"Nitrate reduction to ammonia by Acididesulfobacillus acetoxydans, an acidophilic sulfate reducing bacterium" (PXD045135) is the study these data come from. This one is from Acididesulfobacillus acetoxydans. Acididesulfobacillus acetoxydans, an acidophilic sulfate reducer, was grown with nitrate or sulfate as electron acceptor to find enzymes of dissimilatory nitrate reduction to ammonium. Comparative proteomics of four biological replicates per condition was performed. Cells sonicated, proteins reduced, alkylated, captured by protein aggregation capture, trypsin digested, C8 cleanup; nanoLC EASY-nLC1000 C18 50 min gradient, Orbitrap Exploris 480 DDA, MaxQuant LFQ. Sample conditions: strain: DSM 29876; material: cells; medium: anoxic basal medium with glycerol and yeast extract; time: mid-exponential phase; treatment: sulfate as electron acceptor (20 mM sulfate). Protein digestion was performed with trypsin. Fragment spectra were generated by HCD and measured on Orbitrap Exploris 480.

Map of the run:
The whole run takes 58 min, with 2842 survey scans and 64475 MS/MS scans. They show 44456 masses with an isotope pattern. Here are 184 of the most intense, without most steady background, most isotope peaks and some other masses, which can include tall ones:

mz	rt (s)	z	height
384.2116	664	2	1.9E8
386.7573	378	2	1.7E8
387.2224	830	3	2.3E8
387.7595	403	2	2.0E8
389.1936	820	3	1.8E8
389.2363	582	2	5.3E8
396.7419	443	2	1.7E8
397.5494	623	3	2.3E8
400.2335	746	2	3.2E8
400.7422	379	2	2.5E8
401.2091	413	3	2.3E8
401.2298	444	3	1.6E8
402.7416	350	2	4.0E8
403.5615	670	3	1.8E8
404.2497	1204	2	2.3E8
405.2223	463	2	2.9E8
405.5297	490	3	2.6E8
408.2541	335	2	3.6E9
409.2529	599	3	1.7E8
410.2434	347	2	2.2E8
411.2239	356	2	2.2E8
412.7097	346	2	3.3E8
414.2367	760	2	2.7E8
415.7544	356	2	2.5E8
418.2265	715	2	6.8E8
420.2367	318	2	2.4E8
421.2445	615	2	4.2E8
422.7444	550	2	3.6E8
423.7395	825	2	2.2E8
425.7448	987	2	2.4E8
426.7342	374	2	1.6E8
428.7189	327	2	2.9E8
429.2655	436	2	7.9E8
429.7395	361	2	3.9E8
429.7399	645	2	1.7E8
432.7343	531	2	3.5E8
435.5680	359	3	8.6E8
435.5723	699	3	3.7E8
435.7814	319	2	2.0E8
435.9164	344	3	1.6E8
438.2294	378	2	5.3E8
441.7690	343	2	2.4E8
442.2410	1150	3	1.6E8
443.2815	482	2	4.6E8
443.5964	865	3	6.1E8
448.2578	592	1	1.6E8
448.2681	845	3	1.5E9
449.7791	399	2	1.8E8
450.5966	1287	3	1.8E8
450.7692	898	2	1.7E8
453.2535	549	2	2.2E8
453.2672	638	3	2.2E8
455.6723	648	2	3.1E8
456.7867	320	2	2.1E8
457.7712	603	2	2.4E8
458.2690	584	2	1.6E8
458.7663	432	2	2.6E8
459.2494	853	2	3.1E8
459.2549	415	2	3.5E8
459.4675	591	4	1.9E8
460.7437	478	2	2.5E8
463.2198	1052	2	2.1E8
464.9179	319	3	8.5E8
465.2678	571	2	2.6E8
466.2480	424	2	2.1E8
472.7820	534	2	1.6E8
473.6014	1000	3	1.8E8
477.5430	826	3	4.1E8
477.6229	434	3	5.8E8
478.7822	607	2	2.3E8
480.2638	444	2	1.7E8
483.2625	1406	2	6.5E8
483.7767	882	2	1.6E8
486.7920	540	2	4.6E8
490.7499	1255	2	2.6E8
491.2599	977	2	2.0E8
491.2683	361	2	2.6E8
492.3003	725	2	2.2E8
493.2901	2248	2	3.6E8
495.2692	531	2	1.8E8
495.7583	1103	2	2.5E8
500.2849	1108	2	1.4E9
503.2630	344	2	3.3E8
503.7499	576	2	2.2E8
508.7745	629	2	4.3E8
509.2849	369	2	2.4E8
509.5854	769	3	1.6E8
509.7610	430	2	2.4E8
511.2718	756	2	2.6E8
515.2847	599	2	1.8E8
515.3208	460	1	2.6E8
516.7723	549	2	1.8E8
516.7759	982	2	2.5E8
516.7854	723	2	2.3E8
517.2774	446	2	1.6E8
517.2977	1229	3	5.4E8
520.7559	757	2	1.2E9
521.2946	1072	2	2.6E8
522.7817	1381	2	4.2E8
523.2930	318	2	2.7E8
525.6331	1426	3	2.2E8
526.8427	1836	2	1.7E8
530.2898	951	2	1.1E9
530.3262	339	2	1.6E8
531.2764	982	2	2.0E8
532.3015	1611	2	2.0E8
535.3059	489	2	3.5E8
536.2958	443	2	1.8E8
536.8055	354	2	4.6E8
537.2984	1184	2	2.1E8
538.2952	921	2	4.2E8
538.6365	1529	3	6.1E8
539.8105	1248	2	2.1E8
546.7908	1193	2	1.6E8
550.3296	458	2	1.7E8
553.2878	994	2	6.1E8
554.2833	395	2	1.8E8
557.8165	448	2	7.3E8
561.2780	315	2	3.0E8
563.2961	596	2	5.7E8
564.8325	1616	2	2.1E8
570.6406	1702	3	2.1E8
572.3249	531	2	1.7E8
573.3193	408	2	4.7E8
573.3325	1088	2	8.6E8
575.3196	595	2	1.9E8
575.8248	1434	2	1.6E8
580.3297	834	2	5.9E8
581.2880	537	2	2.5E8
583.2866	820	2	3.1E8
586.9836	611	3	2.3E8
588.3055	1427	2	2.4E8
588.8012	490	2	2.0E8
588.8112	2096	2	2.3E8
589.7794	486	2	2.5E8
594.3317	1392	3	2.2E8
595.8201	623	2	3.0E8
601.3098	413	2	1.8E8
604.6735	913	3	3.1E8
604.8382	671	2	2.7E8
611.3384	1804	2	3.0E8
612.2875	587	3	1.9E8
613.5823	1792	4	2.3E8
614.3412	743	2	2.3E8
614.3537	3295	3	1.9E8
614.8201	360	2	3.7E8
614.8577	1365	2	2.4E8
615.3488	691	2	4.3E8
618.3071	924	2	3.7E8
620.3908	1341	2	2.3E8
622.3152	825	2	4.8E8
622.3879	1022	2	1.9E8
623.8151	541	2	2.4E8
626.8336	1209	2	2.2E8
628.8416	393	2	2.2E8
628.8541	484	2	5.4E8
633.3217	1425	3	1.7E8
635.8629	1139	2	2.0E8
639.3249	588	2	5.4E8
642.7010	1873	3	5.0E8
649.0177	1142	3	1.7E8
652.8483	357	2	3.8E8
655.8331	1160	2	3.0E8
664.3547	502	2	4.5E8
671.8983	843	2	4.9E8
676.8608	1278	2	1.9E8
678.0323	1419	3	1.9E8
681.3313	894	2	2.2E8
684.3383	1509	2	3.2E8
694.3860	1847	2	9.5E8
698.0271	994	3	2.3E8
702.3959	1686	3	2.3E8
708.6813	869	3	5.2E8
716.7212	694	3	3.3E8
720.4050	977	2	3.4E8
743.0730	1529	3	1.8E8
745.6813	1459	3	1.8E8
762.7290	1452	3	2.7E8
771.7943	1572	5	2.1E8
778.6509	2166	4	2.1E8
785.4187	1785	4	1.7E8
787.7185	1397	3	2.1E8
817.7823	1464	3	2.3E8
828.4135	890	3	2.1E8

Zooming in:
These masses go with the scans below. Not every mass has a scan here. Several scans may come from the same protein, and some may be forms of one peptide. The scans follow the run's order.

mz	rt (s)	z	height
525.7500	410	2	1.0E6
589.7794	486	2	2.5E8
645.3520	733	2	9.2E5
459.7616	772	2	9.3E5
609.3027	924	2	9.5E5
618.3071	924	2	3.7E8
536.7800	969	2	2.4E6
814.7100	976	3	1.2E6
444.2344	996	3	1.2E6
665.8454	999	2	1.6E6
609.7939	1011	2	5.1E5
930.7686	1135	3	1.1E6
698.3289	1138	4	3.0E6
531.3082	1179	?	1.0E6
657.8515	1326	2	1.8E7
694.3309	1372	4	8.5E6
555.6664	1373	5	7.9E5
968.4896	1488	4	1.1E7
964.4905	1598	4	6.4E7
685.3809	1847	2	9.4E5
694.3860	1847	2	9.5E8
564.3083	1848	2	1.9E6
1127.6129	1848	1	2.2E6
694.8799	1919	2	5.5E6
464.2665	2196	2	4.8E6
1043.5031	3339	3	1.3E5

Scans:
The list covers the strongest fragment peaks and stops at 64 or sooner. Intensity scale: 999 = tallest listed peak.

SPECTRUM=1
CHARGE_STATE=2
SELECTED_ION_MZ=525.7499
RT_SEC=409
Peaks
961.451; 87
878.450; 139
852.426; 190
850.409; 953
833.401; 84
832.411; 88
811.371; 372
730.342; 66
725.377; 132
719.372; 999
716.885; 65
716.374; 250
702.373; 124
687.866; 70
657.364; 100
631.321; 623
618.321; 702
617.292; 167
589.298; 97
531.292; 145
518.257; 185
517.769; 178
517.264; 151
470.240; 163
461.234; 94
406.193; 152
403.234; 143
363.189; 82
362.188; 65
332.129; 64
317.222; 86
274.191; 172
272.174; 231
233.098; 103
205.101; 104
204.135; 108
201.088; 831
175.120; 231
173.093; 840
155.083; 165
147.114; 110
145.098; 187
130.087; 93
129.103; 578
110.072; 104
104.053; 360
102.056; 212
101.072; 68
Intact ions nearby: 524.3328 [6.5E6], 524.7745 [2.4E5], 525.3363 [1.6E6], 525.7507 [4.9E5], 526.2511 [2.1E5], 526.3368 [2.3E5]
Peptide candidates:
* AEMTSQEVR (prob. 99%)
Peak assignments: 175.12 -> y1+, 274.19 -> y2+, 403.23 -> y3+, 531.29 -> y4+, 618.32 -> y5+, 719.37 -> y6+, 850.41 -> y7+, 201.09 -> b2+, 332.13 -> b3+, 961.45 -> y8-H2O+, 173.09 -> a2+, 205.10 -> int. MT-CO, 233.10 -> int. MT, 101.07 -> imm Q, 102.06 -> imm E, 104.05 -> imm M

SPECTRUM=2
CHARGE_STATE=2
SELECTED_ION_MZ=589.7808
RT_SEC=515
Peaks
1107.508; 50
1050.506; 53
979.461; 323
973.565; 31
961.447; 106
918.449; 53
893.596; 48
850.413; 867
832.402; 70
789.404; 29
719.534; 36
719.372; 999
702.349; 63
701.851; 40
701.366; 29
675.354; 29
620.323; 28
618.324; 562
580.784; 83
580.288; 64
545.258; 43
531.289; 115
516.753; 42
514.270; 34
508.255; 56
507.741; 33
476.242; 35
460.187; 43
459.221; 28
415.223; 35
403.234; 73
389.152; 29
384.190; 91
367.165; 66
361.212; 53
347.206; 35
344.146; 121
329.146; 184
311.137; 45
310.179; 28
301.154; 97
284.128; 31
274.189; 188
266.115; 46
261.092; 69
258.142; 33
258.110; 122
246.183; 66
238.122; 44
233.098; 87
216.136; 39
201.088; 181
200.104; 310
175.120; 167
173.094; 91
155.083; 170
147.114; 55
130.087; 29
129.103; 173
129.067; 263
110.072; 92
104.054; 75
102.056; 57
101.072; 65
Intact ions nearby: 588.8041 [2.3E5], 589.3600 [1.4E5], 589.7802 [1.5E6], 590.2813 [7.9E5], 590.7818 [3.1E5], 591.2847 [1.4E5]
Compared with scan 1, the neutral mass is about 128.06 Da heavier. Shared peaks include that scan's y1+, y2+, y3+, y4+, y5+, y6+ and y7+. Moved by the same mass: that scan's b2+ to 329.15 (b4+ here), b3+ to 460.19 (b5+ here).
Peptide candidates:
* AGAEMTSQEVR (prob. 99%)
Peak assignments: 175.12 -> y1+, 274.19 -> y2+, 403.23 -> y3+, 531.29 -> y4+, 618.32 -> y5+, 719.37 -> y6+, 850.41 -> y7+, 979.46 -> y8+, 1107.51 -> y10+, 129.07 -> b2+, 200.10 -> b3+, 329.15 -> b4+, 460.19 -> b5+, 514.27 -> y4-NH3+, 301.15 -> y5-NH3++, 701.37 -> y6-H2O+, 702.35 -> y6-NH3+, 832.40 -> y7-H2O+, 961.45 -> y8-H2O+, 545.26 -> y10-H2O++, 311.14 -> b4-H2O+, 101.07 -> a2+, 173.09 -> int. AE-CO, 201.09 -> int. AE, 233.10 -> int. MT, 258.11 -> int. QE, 261.09 -> int. EM, 389.15 -> int. GAEM, 102.06 -> imm E, 104.05 -> imm M

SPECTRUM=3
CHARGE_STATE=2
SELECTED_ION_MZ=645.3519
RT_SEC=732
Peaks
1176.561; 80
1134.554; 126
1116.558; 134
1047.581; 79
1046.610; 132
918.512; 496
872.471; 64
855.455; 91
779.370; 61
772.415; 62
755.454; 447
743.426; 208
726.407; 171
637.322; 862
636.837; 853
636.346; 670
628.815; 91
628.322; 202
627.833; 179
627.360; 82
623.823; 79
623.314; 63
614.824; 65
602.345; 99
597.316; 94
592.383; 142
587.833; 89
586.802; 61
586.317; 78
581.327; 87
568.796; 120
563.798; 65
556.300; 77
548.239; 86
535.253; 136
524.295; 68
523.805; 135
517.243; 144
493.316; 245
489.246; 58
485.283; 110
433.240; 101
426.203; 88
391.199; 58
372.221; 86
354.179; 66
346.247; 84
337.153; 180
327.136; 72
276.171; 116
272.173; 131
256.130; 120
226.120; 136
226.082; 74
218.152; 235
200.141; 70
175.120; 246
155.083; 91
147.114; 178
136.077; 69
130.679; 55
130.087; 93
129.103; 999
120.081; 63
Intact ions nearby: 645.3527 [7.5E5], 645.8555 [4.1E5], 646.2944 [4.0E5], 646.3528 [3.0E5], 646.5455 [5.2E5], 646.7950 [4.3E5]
Peptide candidates:
* ENKYYVFKAK (prob. 99%)
Peak assignments: 147.11 -> y1+, 218.15 -> y2+, 346.25 -> y3+, 493.32 -> y4+, 592.38 -> y5+, 755.45 -> y6+, 918.51 -> y7+, 1046.61 -> y8+, 523.81 -> y8++, 535.25 -> b4+, 129.10 -> y1-H2O+, 130.09 -> y1-NH3+, 200.14 -> y2-H2O+, 226.08 -> b2-H2O+, 354.18 -> b3-H2O+, 517.24 -> b4-H2O+, 779.37 -> b6-H2O+, 636.35 -> precursor-H2O++, 636.84 -> precursor-NH3++, 276.17 -> int. FK, 327.14 -> int. YY, 426.20 -> int. YYV, 120.08 -> imm F, 136.08 -> imm Y

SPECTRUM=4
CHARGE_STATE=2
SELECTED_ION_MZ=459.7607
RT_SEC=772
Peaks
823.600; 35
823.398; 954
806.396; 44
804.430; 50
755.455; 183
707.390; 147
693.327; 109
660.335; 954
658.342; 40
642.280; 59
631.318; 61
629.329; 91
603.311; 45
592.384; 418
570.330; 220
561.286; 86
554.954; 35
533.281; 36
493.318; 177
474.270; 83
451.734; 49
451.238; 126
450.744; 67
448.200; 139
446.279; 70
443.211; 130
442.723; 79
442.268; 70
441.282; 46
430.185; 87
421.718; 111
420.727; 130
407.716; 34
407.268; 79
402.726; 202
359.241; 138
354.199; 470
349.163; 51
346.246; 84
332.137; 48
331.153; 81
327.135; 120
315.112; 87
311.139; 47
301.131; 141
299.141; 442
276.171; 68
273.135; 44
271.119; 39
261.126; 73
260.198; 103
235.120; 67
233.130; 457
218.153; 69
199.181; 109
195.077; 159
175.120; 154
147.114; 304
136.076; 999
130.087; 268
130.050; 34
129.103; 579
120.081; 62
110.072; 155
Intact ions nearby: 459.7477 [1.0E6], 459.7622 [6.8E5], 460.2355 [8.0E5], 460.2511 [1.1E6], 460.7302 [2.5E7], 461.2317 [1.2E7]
Compared with scan 3, the neutral mass is about 371.18 Da lighter. Recurring here: that scan's y1+, y2+, y3+, y4+, y5+ and y6+.
Peptide candidates:
* YYVFKAK (prob. 99%)
Peak assignments: 147.11 -> y1+, 218.15 -> y2+, 346.25 -> y3+, 493.32 -> y4+, 592.38 -> y5+, 755.46 -> y6+, 327.14 -> b2+, 129.10 -> y1-H2O+, 130.09 -> y1-NH3+, 299.14 -> a2+, 446.28 -> int. VFKA, 120.08 -> imm F, 136.08 -> imm Y
Probable second peptide in the scan: PYGEDALR (2+, m/z 460.73): 175.12 -> y1+, 261.13 -> b2+, 359.24 -> y3+, 474.27 -> y4+, 603.31 -> y5+, 660.34 -> y6+, 823.40 -> y7+

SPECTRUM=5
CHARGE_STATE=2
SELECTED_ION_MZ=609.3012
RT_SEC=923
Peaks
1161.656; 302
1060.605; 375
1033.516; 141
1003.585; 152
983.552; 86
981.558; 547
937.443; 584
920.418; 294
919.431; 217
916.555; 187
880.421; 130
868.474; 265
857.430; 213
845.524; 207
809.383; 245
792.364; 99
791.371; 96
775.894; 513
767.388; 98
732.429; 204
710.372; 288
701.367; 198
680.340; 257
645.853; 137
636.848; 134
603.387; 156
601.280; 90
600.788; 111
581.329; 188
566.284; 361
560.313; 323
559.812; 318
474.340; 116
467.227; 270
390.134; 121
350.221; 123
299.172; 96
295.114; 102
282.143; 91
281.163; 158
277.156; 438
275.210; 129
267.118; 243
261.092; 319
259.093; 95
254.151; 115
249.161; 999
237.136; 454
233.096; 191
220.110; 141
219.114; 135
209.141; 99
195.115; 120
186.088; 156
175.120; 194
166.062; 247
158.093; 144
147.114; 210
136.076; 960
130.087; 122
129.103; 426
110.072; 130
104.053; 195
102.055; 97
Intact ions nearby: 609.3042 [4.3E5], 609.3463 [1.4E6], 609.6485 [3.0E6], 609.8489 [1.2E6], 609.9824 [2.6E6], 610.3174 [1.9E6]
Peptide candidates: not identified

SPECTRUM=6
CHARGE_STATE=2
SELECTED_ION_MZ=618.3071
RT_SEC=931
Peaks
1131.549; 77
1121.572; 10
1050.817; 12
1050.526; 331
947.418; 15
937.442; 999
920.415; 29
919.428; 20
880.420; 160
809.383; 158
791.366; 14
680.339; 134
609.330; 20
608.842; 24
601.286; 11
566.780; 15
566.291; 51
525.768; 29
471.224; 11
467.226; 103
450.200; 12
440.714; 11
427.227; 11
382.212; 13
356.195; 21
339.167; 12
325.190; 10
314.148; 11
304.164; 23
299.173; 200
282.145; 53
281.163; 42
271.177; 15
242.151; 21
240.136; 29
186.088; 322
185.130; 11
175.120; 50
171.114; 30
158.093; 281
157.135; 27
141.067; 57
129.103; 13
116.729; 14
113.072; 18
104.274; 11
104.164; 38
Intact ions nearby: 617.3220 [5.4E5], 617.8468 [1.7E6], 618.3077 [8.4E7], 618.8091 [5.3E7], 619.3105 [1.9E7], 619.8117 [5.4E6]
Peptide candidates:
* NALGAENVYER (prob. 99%)
Peak assignments: 175.12 -> y1+, 304.16 -> y2+, 467.23 -> y3+, 566.29 -> y4+, 680.34 -> y5+, 809.38 -> y6+, 880.42 -> y7+, 440.71 -> y7++, 937.44 -> y8+, 1050.53 -> y9+, 525.77 -> y9++, 1121.57 -> y10+, 186.09 -> b2+, 299.17 -> b3+, 356.20 -> b4+, 450.20 -> y3-NH3+, 791.37 -> y6-H2O+, 919.43 -> y8-H2O+, 920.42 -> y8-NH3+, 281.16 -> b3-H2O+, 282.15 -> b3-NH3+, 339.17 -> b4-NH3+, 158.09 -> a2+, 271.18 -> a3+, 157.14 -> int. AL-CO, 171.11 -> int. LG, 185.13 -> int. AL, 242.15 -> int. ALG

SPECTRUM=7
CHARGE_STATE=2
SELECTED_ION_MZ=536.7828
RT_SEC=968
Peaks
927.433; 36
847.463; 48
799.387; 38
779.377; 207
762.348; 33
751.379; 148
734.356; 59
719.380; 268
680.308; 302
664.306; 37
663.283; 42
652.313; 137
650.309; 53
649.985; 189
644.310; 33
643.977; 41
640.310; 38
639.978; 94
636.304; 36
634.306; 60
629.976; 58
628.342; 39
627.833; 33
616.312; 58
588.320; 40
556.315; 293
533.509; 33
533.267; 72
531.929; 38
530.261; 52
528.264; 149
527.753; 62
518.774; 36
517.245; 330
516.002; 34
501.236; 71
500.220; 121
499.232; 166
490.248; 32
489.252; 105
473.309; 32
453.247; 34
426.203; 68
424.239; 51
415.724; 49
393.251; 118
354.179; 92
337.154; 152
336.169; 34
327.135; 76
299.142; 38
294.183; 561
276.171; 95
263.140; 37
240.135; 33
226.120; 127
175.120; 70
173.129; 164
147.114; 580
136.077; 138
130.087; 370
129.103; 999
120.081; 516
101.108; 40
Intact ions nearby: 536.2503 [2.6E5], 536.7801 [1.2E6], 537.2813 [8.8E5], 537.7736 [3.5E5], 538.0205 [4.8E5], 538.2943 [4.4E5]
Peptide candidates:
* (pyro)-ENKYYVFK (prob. 75%)
Peak assignments: 147.11 -> y1+, 294.18 -> y2+, 393.25 -> y3+, 556.32 -> y4+, 719.38 -> y5+, 424.24 -> y6++, 354.18 -> b3+, 517.25 -> b4+, 680.31 -> b5+, 779.38 -> b6+, 129.10 -> y1-H2O+, 130.09 -> y1-NH3+, 276.17 -> y2-H2O+, 415.72 -> y6-NH3++, 336.17 -> b3-H2O+, 337.15 -> b3-NH3+, 499.23 -> b4-H2O+, 500.22 -> b4-NH3+, 663.28 -> b5-NH3+, 762.35 -> b6-NH3+, 489.25 -> a4+, 652.31 -> a5+, 751.38 -> a6+, 528.26 -> precursor-NH3++, 263.14 -> int. YV, 299.14 -> int. YY-CO, 327.14 -> int. YY, 426.20 -> int. YYV, 101.11 -> imm K, 120.08 -> imm F, 136.08 -> imm Y

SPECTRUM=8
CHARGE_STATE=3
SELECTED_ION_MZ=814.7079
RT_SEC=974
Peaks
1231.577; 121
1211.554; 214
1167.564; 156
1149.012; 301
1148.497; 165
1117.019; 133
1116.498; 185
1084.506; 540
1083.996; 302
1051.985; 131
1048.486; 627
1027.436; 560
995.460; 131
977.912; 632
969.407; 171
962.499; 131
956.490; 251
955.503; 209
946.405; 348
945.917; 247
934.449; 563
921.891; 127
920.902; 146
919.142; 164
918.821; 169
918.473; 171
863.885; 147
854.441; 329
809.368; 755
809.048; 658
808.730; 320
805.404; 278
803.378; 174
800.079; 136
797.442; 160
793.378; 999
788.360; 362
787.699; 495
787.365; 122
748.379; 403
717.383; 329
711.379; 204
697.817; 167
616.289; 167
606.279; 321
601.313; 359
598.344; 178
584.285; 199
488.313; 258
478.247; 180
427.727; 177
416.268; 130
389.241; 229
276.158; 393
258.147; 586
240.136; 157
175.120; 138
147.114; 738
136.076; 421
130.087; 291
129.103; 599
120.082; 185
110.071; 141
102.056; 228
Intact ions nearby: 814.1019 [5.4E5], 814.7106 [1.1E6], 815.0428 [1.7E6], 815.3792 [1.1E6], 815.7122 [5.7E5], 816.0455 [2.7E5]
Peptide candidates:
* SRATNAFGENYM(ox)ETHNDVLEK (prob. 99%)
Peak assignments: 147.11 -> y1+, 276.16 -> y2+, 389.24 -> y3+, 488.31 -> y4+, 717.38 -> y6+, 854.44 -> y7+, 427.73 -> y7++, 955.50 -> y8+, 478.25 -> y8++, 1231.58 -> y10+, 616.29 -> y10++, 697.82 -> y11++, 601.31 -> b6+, 748.38 -> b7+, 805.40 -> b8+, 934.45 -> b9+, 1048.49 -> b10+, 1211.55 -> b11+, 606.28 -> b11++, 977.91 -> b17++, 1027.44 -> b18++, 1084.00 -> b19++, 1148.50 -> b20++, 129.10 -> y1-H2O+, 130.09 -> y1-NH3+, 258.15 -> y2-H2O+, 584.29 -> b6-NH3+, 788.36 -> b8-NH3+, 969.41 -> b17-NH3++, 793.38 -> precursor-CH4SO+++, 809.05 -> precursor-NH3+++, 102.06 -> imm E, 110.07 -> imm H, 120.08 -> imm F, 136.08 -> imm Y, 1084.51 -> b19++ M+1

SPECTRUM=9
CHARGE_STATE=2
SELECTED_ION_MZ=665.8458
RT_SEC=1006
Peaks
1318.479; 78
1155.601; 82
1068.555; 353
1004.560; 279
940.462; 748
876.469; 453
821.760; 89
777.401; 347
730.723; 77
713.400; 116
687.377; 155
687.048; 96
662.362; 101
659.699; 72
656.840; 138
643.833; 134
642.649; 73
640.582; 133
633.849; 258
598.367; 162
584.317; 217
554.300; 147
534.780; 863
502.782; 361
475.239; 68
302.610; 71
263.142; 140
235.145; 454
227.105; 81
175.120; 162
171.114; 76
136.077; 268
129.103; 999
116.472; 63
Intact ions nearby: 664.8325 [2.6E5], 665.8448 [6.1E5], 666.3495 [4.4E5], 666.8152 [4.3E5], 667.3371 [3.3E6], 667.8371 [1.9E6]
Peptide candidates:
* YVKYDLM(ox)GVAR (prob. 99%)
Peak assignments: 175.12 -> y1+, 662.36 -> y6+, 777.40 -> y7+, 940.46 -> y8+, 1068.56 -> y9+, 534.78 -> y9++, 584.32 -> y10++, 263.14 -> b2+, 554.30 -> b4+, 598.37 -> y6-CH4SO+, 713.40 -> y7-CH4SO+, 1004.56 -> y9-CH4SO+, 502.78 -> y9-CH4SO++, 235.15 -> a2+, 633.85 -> precursor-CH4SO++, 656.84 -> precursor-H2O++, 171.11 -> int. VA, 136.08 -> imm Y

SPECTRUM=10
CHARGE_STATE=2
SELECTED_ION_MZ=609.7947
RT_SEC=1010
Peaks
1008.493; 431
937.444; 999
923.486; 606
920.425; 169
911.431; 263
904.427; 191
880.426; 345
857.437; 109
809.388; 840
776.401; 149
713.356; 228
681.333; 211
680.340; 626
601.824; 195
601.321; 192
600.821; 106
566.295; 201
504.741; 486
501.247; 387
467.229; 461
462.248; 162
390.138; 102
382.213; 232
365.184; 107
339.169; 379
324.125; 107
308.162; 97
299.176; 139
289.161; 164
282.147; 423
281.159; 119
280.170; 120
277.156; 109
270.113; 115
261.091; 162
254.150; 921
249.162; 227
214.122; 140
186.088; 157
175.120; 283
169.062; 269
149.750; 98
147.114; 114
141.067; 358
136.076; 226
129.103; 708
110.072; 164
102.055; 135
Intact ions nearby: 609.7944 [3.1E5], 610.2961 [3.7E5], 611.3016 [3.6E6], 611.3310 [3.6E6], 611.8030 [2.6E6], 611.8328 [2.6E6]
Compared with scan 6, this peptide measures about 17.02 Da lighter. The peaks in common include scan 6's y1+, y3+, y4+, y5+, y6+, y7+ and y8+. Moved by the same mass: scan 6's b2+ to 169.06, b3+ to 282.15, b4+ to 339.17.
Peptide candidates:
* N(-nh3)ALGAENVYER (prob. 65%)
Peak assignments: 175.12 -> y1+, 467.23 -> y3+, 566.30 -> y4+, 680.34 -> y5+, 809.39 -> y6+, 880.43 -> y7+, 937.44 -> y8+, 169.06 -> b2+, 282.15 -> b3+, 339.17 -> b4+, 920.43 -> y8-NH3+, 141.07 -> a2+, 254.15 -> a3+, 214.12 -> int. NV, 102.06 -> imm E, 136.08 -> imm Y

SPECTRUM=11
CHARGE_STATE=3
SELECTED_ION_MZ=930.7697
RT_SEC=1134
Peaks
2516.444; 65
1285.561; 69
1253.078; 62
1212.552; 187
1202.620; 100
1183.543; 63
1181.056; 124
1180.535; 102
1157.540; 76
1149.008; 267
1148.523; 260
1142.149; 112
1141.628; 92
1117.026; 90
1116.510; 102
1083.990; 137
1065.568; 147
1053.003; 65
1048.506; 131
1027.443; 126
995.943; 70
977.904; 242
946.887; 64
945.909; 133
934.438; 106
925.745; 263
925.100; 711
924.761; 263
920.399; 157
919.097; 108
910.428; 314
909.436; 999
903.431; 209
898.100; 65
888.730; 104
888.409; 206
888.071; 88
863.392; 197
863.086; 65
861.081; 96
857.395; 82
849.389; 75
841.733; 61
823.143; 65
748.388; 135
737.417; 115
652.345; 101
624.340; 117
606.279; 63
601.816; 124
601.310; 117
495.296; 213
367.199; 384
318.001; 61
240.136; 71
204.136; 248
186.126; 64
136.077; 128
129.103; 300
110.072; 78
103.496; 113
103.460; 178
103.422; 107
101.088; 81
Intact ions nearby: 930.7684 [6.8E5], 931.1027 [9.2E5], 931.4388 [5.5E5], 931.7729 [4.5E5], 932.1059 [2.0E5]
Compared with scan 8, the neutral mass is about 348.19 Da heavier. Shared peaks include that scan's b6+, b7+, b9+, b10+, b11++, b17++, b18++ and b19++. Shifted by that mass: scan 8's y1+ to 495.30 (y4+ here), y2+ to 624.34 (y5+ here), y3+ to 737.42 (y6+ here), y6+ to 1065.57 (y9+ here), y7+ to 1202.62 (y10+ here).
Peptide candidates:
* SRATNAFGENYM(ox)ETHNDVLEKYGK (prob. 99%)
Peak assignments: 204.14 -> y2+, 367.20 -> y3+, 495.30 -> y4+, 624.34 -> y5+, 737.42 -> y6+, 1065.57 -> y9+, 1202.62 -> y10+, 601.82 -> y10++, 652.35 -> y11++, 601.31 -> b6+, 748.39 -> b7+, 934.44 -> b9+, 1048.51 -> b10+, 606.28 -> b11++, 920.40 -> b16++, 977.90 -> b17++, 1027.44 -> b18++, 1083.99 -> b19++, 1148.52 -> b20++, 1212.55 -> b21++, 129.10 -> y1-H2O+, 186.13 -> y2-H2O+, 863.39 -> y14-NH3++, 1285.56 -> b22-NH3++, 909.44 -> precursor-CH4SO+++, 924.76 -> precursor-H2O+++, 925.10 -> precursor-NH3+++, 110.07 -> imm H, 136.08 -> imm Y

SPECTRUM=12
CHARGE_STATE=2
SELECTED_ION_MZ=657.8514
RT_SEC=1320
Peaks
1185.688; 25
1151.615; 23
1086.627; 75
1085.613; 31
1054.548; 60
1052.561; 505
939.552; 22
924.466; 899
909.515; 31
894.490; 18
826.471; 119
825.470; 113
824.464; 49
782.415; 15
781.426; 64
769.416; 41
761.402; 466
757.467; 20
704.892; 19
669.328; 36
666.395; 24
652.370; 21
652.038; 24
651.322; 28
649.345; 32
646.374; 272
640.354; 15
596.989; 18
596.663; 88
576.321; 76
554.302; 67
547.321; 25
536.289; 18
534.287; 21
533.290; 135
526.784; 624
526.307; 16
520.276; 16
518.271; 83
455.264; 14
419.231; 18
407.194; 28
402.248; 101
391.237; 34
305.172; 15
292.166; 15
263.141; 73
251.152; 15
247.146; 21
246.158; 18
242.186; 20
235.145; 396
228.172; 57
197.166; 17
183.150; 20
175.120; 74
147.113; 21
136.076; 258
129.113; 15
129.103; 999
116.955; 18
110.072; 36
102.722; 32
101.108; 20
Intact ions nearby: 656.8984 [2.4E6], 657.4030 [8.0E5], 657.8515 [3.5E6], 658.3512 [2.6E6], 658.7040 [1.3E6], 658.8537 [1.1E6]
Compared with scan 9, the neutral mass is about 15.99 Da lighter. Shared peaks include that scan's b2+, b4+ and y1+. Shifted by that mass, divided by the ion's charge: scan 9's y6+ to 646.37, y7+ to 761.40, y8+ to 924.47, y9+ to 1052.56, y9++ to 526.78.
Peptide candidates:
* YVKYDLMGVAR (prob. 99%)
Peak assignments: 175.12 -> y1+, 246.16 -> y2+, 402.25 -> y4+, 533.29 -> y5+, 646.37 -> y6+, 761.40 -> y7+, 924.47 -> y8+, 1052.56 -> y9+, 526.78 -> y9++, 576.32 -> y10++, 263.14 -> b2+, 391.24 -> b3+, 554.30 -> b4+, 669.33 -> b5+, 782.42 -> b6+, 518.27 -> y9-NH3++, 536.29 -> b4-H2O+, 651.32 -> b5-H2O+, 235.15 -> a2+, 526.31 -> a4+, 228.17 -> int. VK, 292.17 -> int. KY, 407.19 -> int. KYD, 520.28 -> int. KYDL, 101.11 -> imm K, 129.11 -> imm R, 136.08 -> imm Y

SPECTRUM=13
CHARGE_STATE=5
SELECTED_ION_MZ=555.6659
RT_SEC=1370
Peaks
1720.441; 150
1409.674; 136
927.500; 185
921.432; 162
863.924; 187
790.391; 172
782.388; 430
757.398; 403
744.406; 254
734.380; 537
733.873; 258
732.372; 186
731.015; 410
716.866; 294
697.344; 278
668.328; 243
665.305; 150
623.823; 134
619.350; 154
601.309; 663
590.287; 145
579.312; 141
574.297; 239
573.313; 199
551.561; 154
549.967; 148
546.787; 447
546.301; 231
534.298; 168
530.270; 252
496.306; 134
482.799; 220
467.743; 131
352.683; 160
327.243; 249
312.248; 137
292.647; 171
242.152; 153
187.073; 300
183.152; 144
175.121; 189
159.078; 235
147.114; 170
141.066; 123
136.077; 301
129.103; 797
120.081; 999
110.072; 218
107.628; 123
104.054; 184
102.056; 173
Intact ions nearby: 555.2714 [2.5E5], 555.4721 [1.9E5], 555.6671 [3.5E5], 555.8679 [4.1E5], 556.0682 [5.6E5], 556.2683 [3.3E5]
Relative to scan 8, the neutral mass is about 332.19 Da heavier. The peaks in common include scan 8's b6+ and y1+. Shifted by that mass, divided by the ion's charge: that scan's y10++ to 782.39 (y13++ here), y11++ to 863.92 (y14++ here).
Peptide candidates:
* SRATNAFGENYMETHNDVLEKYGK (prob. 90%)
Peak assignments: 147.11 -> y1+, 716.87 -> y12++, 782.39 -> y13++, 863.92 -> y14++, 530.27 -> b5+, 601.31 -> b6+, 129.10 -> y1-H2O+, 467.74 -> y8-NH3++, 292.65 -> b6-NH3++, 573.31 -> a6+, 534.30 -> int. LEKY, 102.06 -> imm E, 104.05 -> imm M, 110.07 -> imm H, 120.08 -> imm F, 136.08 -> imm Y

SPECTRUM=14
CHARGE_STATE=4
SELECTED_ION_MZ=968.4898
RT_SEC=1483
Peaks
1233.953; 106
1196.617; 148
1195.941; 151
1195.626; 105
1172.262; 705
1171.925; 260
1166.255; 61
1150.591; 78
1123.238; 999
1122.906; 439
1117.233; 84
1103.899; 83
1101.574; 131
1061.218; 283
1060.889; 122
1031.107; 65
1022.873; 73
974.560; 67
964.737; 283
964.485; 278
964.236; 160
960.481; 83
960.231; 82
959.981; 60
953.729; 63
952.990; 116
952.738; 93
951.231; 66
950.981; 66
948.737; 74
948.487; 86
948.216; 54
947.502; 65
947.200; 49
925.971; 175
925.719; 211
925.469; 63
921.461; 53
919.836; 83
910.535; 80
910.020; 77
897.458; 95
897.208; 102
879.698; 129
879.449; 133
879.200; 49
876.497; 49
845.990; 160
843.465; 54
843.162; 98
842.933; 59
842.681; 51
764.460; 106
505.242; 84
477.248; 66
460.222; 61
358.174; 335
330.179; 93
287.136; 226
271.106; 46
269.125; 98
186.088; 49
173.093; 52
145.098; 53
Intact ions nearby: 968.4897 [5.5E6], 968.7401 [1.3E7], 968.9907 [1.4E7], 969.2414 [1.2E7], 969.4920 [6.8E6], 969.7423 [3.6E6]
Peptide candidates:
* ATNAFGENYM(ox)ETHNDVLEKYGK(ac)YGLAKPTPANLR (prob. 20%)
* ATNAFGENYM(ox)ETHNDVLEKYGKYGLAK(ac)PTPANLR (prob. 15%)
* ATNAFGENYM(ox)ETHNDVLEK(ac)YGKYGLAKPTPANLR (prob. 15%)
Too few site-determining ions to place the modification firmly.
Peak assignments, taking the likeliest candidate: 910.02 -> y16++, 1122.91 -> y29+++, 1171.93 -> y30+++, 173.09 -> b2+, 287.14 -> b3+, 358.17 -> b4+, 505.24 -> b5+, 269.13 -> b3-H2O+, 145.10 -> a2+, 330.18 -> a4+, 477.25 -> a5+, 1123.24 -> y29+++ M+1, 1172.26 -> y30+++ M+1

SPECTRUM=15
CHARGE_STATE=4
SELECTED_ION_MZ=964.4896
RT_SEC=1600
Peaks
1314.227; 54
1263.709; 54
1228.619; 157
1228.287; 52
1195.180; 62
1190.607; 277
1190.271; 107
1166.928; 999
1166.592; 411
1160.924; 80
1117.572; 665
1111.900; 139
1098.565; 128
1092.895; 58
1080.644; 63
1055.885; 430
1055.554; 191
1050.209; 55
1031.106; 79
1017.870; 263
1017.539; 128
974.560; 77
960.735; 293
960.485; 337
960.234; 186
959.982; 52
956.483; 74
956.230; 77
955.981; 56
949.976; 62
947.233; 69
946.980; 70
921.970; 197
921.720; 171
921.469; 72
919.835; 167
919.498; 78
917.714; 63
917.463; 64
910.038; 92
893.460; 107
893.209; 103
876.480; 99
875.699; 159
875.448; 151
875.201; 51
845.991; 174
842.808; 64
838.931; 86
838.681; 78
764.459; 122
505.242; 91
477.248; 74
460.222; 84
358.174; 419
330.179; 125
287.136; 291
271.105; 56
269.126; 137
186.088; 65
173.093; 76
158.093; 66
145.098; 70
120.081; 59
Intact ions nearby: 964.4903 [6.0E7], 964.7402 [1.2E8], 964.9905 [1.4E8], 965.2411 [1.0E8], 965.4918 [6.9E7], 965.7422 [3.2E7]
Peptide candidates:
* ATNAFGENYMETHNDVLEKYGK(ac)YGLAKPTPANLR (prob. 55%)
* ATNAFGENYMETHNDVLEKYGKYGLAK(ac)PTPANLR (prob. 25%)
Too few site-determining ions to place the modification firmly.
Peak assignments, taking the likeliest candidate: 1080.64 -> y10+, 764.46 -> y14++, 845.99 -> y15++, 910.04 -> y16++, 974.56 -> y17++, 1031.11 -> y18++, 1195.18 -> y21++, 1263.71 -> y22++, 842.81 -> y22+++, 1314.23 -> y23++, 876.48 -> y23+++, 919.50 -> y24+++, 1017.54 -> y26+++, 1055.55 -> y27+++, 1098.57 -> y28+++, 1117.57 -> y29+++, 1166.59 -> y30+++, 1190.27 -> y31+++, 1228.29 -> y32+++, 921.47 -> y32++++, 173.09 -> b2+, 287.14 -> b3+, 358.17 -> b4+, 505.24 -> b5+, 158.09 -> y1-NH3+, 269.13 -> b3-H2O+, 145.10 -> a2+, 330.18 -> a4+, 477.25 -> a5+, 959.98 -> precursor-H2O++++, 960.23 -> precursor-NH3++++, 120.08 -> imm F, 919.84 -> y24+++ M+1, 921.72 -> y32++++ M+1, 921.97 -> y32++++ M+2, 960.49 -> precursor-NH3++++ M+1, 960.74 -> precursor-NH3++++ M+2, 1017.87 -> y26+++ M+1, 1055.89 -> y27+++ M+1, 1166.93 -> y30+++ M+1, 1190.61 -> y31+++ M+1, 1228.62 -> y32+++ M+1

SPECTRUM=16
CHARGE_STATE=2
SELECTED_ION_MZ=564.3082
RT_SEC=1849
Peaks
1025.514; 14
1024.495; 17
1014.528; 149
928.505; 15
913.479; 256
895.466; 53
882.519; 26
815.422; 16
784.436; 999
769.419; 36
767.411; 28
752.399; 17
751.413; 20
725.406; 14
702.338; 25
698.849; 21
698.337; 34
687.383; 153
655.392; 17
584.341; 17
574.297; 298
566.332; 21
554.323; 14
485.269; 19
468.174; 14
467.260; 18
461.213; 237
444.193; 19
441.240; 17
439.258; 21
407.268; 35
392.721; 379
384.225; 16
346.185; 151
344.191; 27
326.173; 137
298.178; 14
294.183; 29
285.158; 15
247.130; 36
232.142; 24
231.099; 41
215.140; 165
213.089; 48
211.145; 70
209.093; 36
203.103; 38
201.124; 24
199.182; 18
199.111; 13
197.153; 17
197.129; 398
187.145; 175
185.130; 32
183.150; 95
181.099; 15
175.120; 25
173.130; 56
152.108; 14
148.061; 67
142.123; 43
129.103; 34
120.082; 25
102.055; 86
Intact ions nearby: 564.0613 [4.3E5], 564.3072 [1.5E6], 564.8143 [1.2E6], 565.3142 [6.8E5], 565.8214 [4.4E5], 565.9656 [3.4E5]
Peptide candidates:
* ITEPLLDNGR (prob. 99%)
Peak assignments: 175.12 -> y1+, 232.14 -> y2+, 346.19 -> y3+, 461.21 -> y4+, 574.30 -> y5+, 687.38 -> y6+, 344.19 -> y6++, 784.44 -> y7+, 392.72 -> y7++, 913.48 -> y8+, 1014.53 -> y9+, 215.14 -> b2+, 441.24 -> b4+, 554.32 -> b5+, 767.41 -> y7-NH3+, 895.47 -> y8-H2O+, 197.13 -> b2-H2O+, 326.17 -> b3-H2O+, 187.15 -> a2+, 183.15 -> int. PL-CO, 203.10 -> int. TE-CO, 211.15 -> int. PL, 213.09 -> int. TE-H2O, 231.10 -> int. TE, 439.26 -> int. PLLD, 102.06 -> imm E

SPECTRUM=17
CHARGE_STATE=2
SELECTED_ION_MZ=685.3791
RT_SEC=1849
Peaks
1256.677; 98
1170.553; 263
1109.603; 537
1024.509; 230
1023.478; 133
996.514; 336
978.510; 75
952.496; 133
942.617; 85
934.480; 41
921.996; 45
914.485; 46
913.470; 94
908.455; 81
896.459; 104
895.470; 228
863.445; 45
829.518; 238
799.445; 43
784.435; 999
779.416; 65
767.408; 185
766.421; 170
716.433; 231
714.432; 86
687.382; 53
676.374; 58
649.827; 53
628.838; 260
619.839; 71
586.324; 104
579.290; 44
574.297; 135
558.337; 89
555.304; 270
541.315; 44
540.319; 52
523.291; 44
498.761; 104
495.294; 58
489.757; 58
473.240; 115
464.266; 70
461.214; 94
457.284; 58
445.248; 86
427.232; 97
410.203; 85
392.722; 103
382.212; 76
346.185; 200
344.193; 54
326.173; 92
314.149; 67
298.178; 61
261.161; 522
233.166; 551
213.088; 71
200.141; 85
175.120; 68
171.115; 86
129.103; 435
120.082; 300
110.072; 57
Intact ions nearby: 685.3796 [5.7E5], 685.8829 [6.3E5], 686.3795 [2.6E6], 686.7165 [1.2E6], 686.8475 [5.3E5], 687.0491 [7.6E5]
Compared with scan 16, this peptide measures about 242.14 Da heavier. The two peak together, so the shorter may have broken off the longer in the ion source. The peaks in common include that scan's y3+, y4+, y5+, y6+, y6++, y7+, y7++ and y8+. Shifted by that mass: scan 16's b2+ to 457.28 (b4+ here), y9+ to 1256.68 (y11+ here).
Peptide candidates:
* IFIT(-h2o)EPLLDNGR (prob. 60%)
* IFITE(-h2o)PLLDNGR (prob. 30%)
Too few site-determining ions to place the modification firmly.
Peak assignments, taking the likeliest candidate: 175.12 -> y1+, 346.19 -> y3+, 461.21 -> y4+, 574.30 -> y5+, 687.38 -> y6+, 344.19 -> y6++, 784.44 -> y7+, 392.72 -> y7++, 913.47 -> y8+, 996.51 -> y9+, 498.76 -> y9++, 1109.60 -> y10+, 555.30 -> y10++, 1256.68 -> y11+, 628.84 -> y11++, 261.16 -> b2+, 457.28 -> b4+, 586.32 -> b5+, 766.42 -> y7-H2O+, 767.41 -> y7-NH3+, 895.47 -> y8-H2O+, 896.46 -> y8-NH3+, 978.51 -> y9-H2O+, 489.76 -> y9-H2O++, 619.84 -> y11-H2O++, 233.17 -> a2+, 676.37 -> precursor-H2O++, 213.09 -> int. T(-h2o)E, 326.17 -> int. IT(-h2o)E, 473.24 -> int. FIT(-h2o)E, 120.08 -> imm F

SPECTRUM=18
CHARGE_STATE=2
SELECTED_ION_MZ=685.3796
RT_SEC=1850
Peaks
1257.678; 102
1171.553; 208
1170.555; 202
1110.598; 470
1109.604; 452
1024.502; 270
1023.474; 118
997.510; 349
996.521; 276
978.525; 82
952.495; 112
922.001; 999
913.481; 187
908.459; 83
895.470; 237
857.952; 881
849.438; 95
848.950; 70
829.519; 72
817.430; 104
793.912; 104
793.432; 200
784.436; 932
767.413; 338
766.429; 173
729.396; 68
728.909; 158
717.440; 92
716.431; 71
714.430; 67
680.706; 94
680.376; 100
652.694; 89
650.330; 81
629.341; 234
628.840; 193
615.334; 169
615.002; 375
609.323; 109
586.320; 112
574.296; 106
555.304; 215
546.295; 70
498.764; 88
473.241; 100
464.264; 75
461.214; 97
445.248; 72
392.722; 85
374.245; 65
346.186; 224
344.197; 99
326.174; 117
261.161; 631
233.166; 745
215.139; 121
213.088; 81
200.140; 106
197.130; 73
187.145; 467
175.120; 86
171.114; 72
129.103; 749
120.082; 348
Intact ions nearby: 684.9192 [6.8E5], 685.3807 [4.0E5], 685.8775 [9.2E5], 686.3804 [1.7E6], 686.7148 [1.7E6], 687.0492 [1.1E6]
Against scan 16, the neutral mass is about 242.14 Da heavier. The two peak together, so the shorter may have broken off the longer in the ion source. Shared peaks include that scan's y1+, y3+, y4+, y5+, y6++, y7+, y7++ and y8+.
Peptide candidates:
* IFIT(-h2o)EPLLDNGR (prob. 85%)
Peak assignments: 175.12 -> y1+, 346.19 -> y3+, 461.21 -> y4+, 574.30 -> y5+, 344.20 -> y6++, 784.44 -> y7+, 392.72 -> y7++, 913.48 -> y8+, 996.52 -> y9+, 498.76 -> y9++, 1109.60 -> y10+, 555.30 -> y10++, 628.84 -> y11++, 261.16 -> b2+, 374.25 -> b3+, 766.43 -> y7-H2O+, 767.41 -> y7-NH3+, 895.47 -> y8-H2O+, 546.30 -> y10-H2O++, 233.17 -> a2+, 197.13 -> int. IT(-h2o), 213.09 -> int. T(-h2o)E, 326.17 -> int. IT(-h2o)E, 473.24 -> int. FIT(-h2o)E, 120.08 -> imm F, 629.34 -> y11++ M+1, 1110.60 -> y10+ M+1

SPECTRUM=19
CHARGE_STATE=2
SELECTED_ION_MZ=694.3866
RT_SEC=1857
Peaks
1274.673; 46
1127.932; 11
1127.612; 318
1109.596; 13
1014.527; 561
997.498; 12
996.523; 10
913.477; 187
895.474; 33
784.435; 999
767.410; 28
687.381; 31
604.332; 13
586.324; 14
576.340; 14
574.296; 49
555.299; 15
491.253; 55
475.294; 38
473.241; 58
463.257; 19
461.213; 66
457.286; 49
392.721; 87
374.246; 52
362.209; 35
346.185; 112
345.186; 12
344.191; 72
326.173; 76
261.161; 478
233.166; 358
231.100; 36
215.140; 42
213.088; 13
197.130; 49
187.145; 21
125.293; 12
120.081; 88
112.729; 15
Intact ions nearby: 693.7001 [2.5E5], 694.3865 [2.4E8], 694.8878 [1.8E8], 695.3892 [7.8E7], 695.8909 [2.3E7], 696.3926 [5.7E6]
Compared with scan 18, this peptide measures about 18.01 Da heavier. Shared peaks include that scan's b3+, y3+, y4+, y5+, y6++, y7+, y7++ and y8+. Moved by the same mass: that scan's y9+ to 1014.53, y10+ to 1127.61.
Peptide candidates:
* IFITEPLLDNGR (prob. 99%)
Peak assignments: 346.19 -> y3+, 461.21 -> y4+, 574.30 -> y5+, 687.38 -> y6+, 344.19 -> y6++, 784.44 -> y7+, 392.72 -> y7++, 913.48 -> y8+, 1014.53 -> y9+, 1127.61 -> y10+, 1274.67 -> y11+, 261.16 -> b2+, 374.25 -> b3+, 475.29 -> b4+, 604.33 -> b5+, 767.41 -> y7-NH3+, 895.47 -> y8-H2O+, 996.52 -> y9-H2O+, 997.50 -> y9-NH3+, 1109.60 -> y10-H2O+, 555.30 -> y10-H2O++, 457.29 -> b4-H2O+, 586.32 -> b5-H2O+, 233.17 -> a2+, 576.34 -> a5+, 187.15 -> int. IT-CO, 197.13 -> int. IT-H2O, 213.09 -> int. TE-H2O, 215.14 -> int. IT, 231.10 -> int. TE, 362.21 -> int. FIT, 491.25 -> int. FITE, 120.08 -> imm F

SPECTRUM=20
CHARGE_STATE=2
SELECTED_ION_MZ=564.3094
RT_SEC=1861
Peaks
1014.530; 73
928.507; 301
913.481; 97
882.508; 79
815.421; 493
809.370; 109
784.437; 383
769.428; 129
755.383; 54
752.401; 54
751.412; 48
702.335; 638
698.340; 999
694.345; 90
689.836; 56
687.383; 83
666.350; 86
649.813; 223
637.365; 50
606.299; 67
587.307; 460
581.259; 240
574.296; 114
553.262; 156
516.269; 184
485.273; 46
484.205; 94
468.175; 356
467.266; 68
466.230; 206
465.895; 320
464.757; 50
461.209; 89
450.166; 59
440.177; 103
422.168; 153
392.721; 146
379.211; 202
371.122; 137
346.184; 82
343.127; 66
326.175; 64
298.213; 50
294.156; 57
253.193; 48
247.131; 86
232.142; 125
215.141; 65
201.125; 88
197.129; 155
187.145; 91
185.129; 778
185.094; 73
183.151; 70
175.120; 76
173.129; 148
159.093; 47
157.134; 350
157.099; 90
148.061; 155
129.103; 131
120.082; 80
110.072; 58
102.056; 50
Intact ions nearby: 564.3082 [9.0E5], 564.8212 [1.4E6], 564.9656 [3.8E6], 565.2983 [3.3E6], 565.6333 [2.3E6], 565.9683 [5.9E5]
Same precursor as scan 16 and at about the same time. Shared peaks include scan 16's y3+, y4+, y5+, y6+, y7+, y7++, y8+ and y9+.
Peptide candidates:
* ITEPLLDNGR (prob. 99%)
Peak assignments: 175.12 -> y1+, 232.14 -> y2+, 346.18 -> y3+, 461.21 -> y4+, 574.30 -> y5+, 687.38 -> y6+, 784.44 -> y7+, 392.72 -> y7++, 913.48 -> y8+, 1014.53 -> y9+, 215.14 -> b2+, 197.13 -> b2-H2O+, 326.18 -> b3-H2O+, 187.15 -> a2+, 102.06 -> imm E

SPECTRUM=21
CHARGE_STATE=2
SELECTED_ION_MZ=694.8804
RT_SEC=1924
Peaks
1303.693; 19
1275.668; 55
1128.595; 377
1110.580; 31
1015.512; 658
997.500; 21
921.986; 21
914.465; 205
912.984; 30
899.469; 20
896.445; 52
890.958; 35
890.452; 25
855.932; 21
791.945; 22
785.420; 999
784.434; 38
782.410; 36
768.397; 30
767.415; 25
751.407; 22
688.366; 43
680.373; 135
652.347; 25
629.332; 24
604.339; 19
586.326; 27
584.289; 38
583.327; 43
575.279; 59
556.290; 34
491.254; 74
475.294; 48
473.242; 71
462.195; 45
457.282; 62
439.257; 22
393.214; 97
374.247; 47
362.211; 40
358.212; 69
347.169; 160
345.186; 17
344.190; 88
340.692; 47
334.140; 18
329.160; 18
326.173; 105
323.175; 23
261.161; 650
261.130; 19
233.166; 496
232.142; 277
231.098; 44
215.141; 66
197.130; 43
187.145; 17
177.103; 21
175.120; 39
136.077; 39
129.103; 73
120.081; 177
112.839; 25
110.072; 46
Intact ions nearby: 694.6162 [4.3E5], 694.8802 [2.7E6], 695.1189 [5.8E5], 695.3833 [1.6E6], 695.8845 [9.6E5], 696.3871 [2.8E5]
Compared with scan 19, the neutral mass is about 0.99 Da heavier. The peaks in common include that scan's b2+, b3+, b4+ and b5+. Shifted by that mass: scan 19's y3+ to 347.17, y4+ to 462.20, y5+ to 575.28, y6+ to 688.37, y7+ to 785.42.
Peptide candidates:
* IFITEPLLDN(deam)GR (prob. 99%)
Peak assignments: 175.12 -> y1+, 232.14 -> y2+, 347.17 -> y3+, 462.20 -> y4+, 575.28 -> y5+, 688.37 -> y6+, 785.42 -> y7+, 393.21 -> y7++, 914.47 -> y8+, 1015.51 -> y9+, 1128.60 -> y10+, 1275.67 -> y11+, 261.16 -> b2+, 374.25 -> b3+, 475.29 -> b4+, 604.34 -> b5+, 329.16 -> y3-H2O+, 767.42 -> y7-H2O+, 768.40 -> y7-NH3+, 896.45 -> y8-H2O+, 997.50 -> y9-H2O+, 1110.58 -> y10-H2O+, 556.29 -> y10-NH3++, 629.33 -> y11-H2O++, 457.28 -> b4-H2O+, 586.33 -> b5-H2O+, 233.17 -> a2+, 187.15 -> int. IT-CO, 197.13 -> int. IT-H2O, 215.14 -> int. IT, 231.10 -> int. TE, 362.21 -> int. FIT, 439.26 -> int. PLLD, 491.25 -> int. FITE, 120.08 -> imm F

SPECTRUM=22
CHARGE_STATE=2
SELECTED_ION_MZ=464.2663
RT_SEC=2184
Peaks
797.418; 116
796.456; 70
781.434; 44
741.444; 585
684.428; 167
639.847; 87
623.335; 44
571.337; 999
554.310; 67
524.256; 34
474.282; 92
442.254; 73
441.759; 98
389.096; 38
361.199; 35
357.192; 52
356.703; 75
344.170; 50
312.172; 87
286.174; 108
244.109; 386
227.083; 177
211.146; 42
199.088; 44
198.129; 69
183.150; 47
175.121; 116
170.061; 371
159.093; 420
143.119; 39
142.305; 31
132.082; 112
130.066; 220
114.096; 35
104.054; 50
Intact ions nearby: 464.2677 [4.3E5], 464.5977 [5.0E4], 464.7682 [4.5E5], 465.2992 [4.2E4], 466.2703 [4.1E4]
Peptide candidates:
* WGLPIWR (prob. 99%)
Peak assignments: 175.12 -> y1+, 361.20 -> y2+, 474.28 -> y3+, 571.34 -> y4+, 286.17 -> y4++, 684.43 -> y5+, 741.44 -> y6+, 244.11 -> b2+, 357.19 -> b3+, 344.17 -> y2-NH3+, 554.31 -> y4-NH3+, 183.15 -> int. LP-CO, 211.15 -> int. LP, 159.09 -> imm W

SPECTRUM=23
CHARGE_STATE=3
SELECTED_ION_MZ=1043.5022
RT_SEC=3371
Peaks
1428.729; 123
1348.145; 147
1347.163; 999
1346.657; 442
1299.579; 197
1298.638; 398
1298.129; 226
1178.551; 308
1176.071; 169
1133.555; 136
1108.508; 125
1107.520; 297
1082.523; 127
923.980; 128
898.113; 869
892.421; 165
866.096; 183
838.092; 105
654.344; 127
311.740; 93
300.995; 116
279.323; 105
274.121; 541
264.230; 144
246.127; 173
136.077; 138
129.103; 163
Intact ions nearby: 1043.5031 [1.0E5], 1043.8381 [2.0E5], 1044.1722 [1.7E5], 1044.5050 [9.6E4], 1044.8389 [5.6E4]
Peptide candidates:
* SWYPPFSTGSSTYFTIKAGAEMTSQEVR (prob. 90%)
Peak assignments: 1107.52 -> y10+, 1178.55 -> y11+, 1176.07 -> y22++, 1298.13 -> y24++, 1346.66 -> y25++, 898.11 -> y25+++, 274.12 -> b2+, 246.13 -> a2+, 136.08 -> imm Y, 1298.64 -> y24++ M+1, 1347.16 -> y25++ M+1

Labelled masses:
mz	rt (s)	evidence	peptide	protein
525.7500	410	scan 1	AEMTSQEVR	Adenylyl-sulfate reductase (A0A8S0XAH9)
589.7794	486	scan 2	AGAEMTSQEVR	Adenylyl-sulfate reductase (A0A8S0XAH9)
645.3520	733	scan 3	ENKYYVFKAK	Adenylyl-sulfate reductase (A0A8S0XAH9)
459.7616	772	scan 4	YYVFKAK	Adenylyl-sulfate reductase (A0A8S0XAH9)
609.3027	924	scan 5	unknown	-
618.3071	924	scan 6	NALGAENVYER	Adenylyl-sulfate reductase (A0A8S0XAH9)
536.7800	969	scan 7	(pyro)-ENKYYVFK (uncertain)	Adenylyl-sulfate reductase (A0A8S0XAH9), if the peptide is right
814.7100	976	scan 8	SRATNAFGENYM(ox)ETHNDVLEK	Adenylyl-sulfate reductase (A0A8S0XAH9)
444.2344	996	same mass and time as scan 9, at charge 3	YVKYDLM(ox)GVAR	Adenylyl-sulfate reductase (A0A8S0XAH9)
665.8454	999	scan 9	YVKYDLM(ox)GVAR	Adenylyl-sulfate reductase (A0A8S0XAH9)
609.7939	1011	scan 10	N(-nh3)ALGAENVYER (uncertain)	Adenylyl-sulfate reductase (A0A8S0XAH9), if the peptide is right
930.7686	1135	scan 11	SRATNAFGENYM(ox)ETHNDVLEKYGK	Adenylyl-sulfate reductase (A0A8S0XAH9)
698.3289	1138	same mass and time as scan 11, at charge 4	SRATNAFGENYM(ox)ETHNDVLEKYGK	Adenylyl-sulfate reductase (A0A8S0XAH9)
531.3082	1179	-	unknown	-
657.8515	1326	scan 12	YVKYDLMGVAR	Adenylyl-sulfate reductase (A0A8S0XAH9)
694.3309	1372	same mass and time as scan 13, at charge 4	SRATNAFGENYMETHNDVLEKYGK	Adenylyl-sulfate reductase (A0A8S0XAH9)
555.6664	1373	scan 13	SRATNAFGENYMETHNDVLEKYGK	Adenylyl-sulfate reductase (A0A8S0XAH9)
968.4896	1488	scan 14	ATNAFGENYM(ox)ETHNDVLEKYGK(ac)YGLAKPTPANLR (only a guess)	Adenylyl-sulfate reductase (A0A8S0XAH9), if the peptide is right
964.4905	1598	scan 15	ATNAFGENYMETHNDVLEKYGK(ac)YGLAKPTPANLR (uncertain)	Adenylyl-sulfate reductase (A0A8S0XAH9), if the peptide is right
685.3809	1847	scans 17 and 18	IFIT(-h2o)EPLLDNGR	Adenylyl-sulfate reductase (A0A8S0XAH9)
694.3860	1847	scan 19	IFITEPLLDNGR	Adenylyl-sulfate reductase (A0A8S0XAH9)
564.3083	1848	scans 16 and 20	ITEPLLDNGR	Adenylyl-sulfate reductase (A0A8S0XAH9)
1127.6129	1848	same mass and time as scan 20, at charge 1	ITEPLLDNGR	Adenylyl-sulfate reductase (A0A8S0XAH9)
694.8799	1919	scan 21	IFITEPLLDN(deam)GR	Adenylyl-sulfate reductase (A0A8S0XAH9)
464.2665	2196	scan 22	WGLPIWR	Adenylyl-sulfate reductase (A0A8S0XAH9)
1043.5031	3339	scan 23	SWYPPFSTGSSTYFTIKAGAEMTSQEVR	Adenylyl-sulfate reductase (A0A8S0XAH9)

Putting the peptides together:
- Scans 1, 2, 3, 4, 6, 8, 9, 11, 12, 13, 16, 17, 18, 19, 20, 21, 22 and 23: 12 peptides of Adenylyl-sulfate reductase (DEACI_0465, A0A8S0XAH9). These scans cover residues 81-91, 112-118, 149-171, 182-191, 216-243 and 265-288 of its 629 residues. Scans 7, 10, 14 and 15 may belong here too.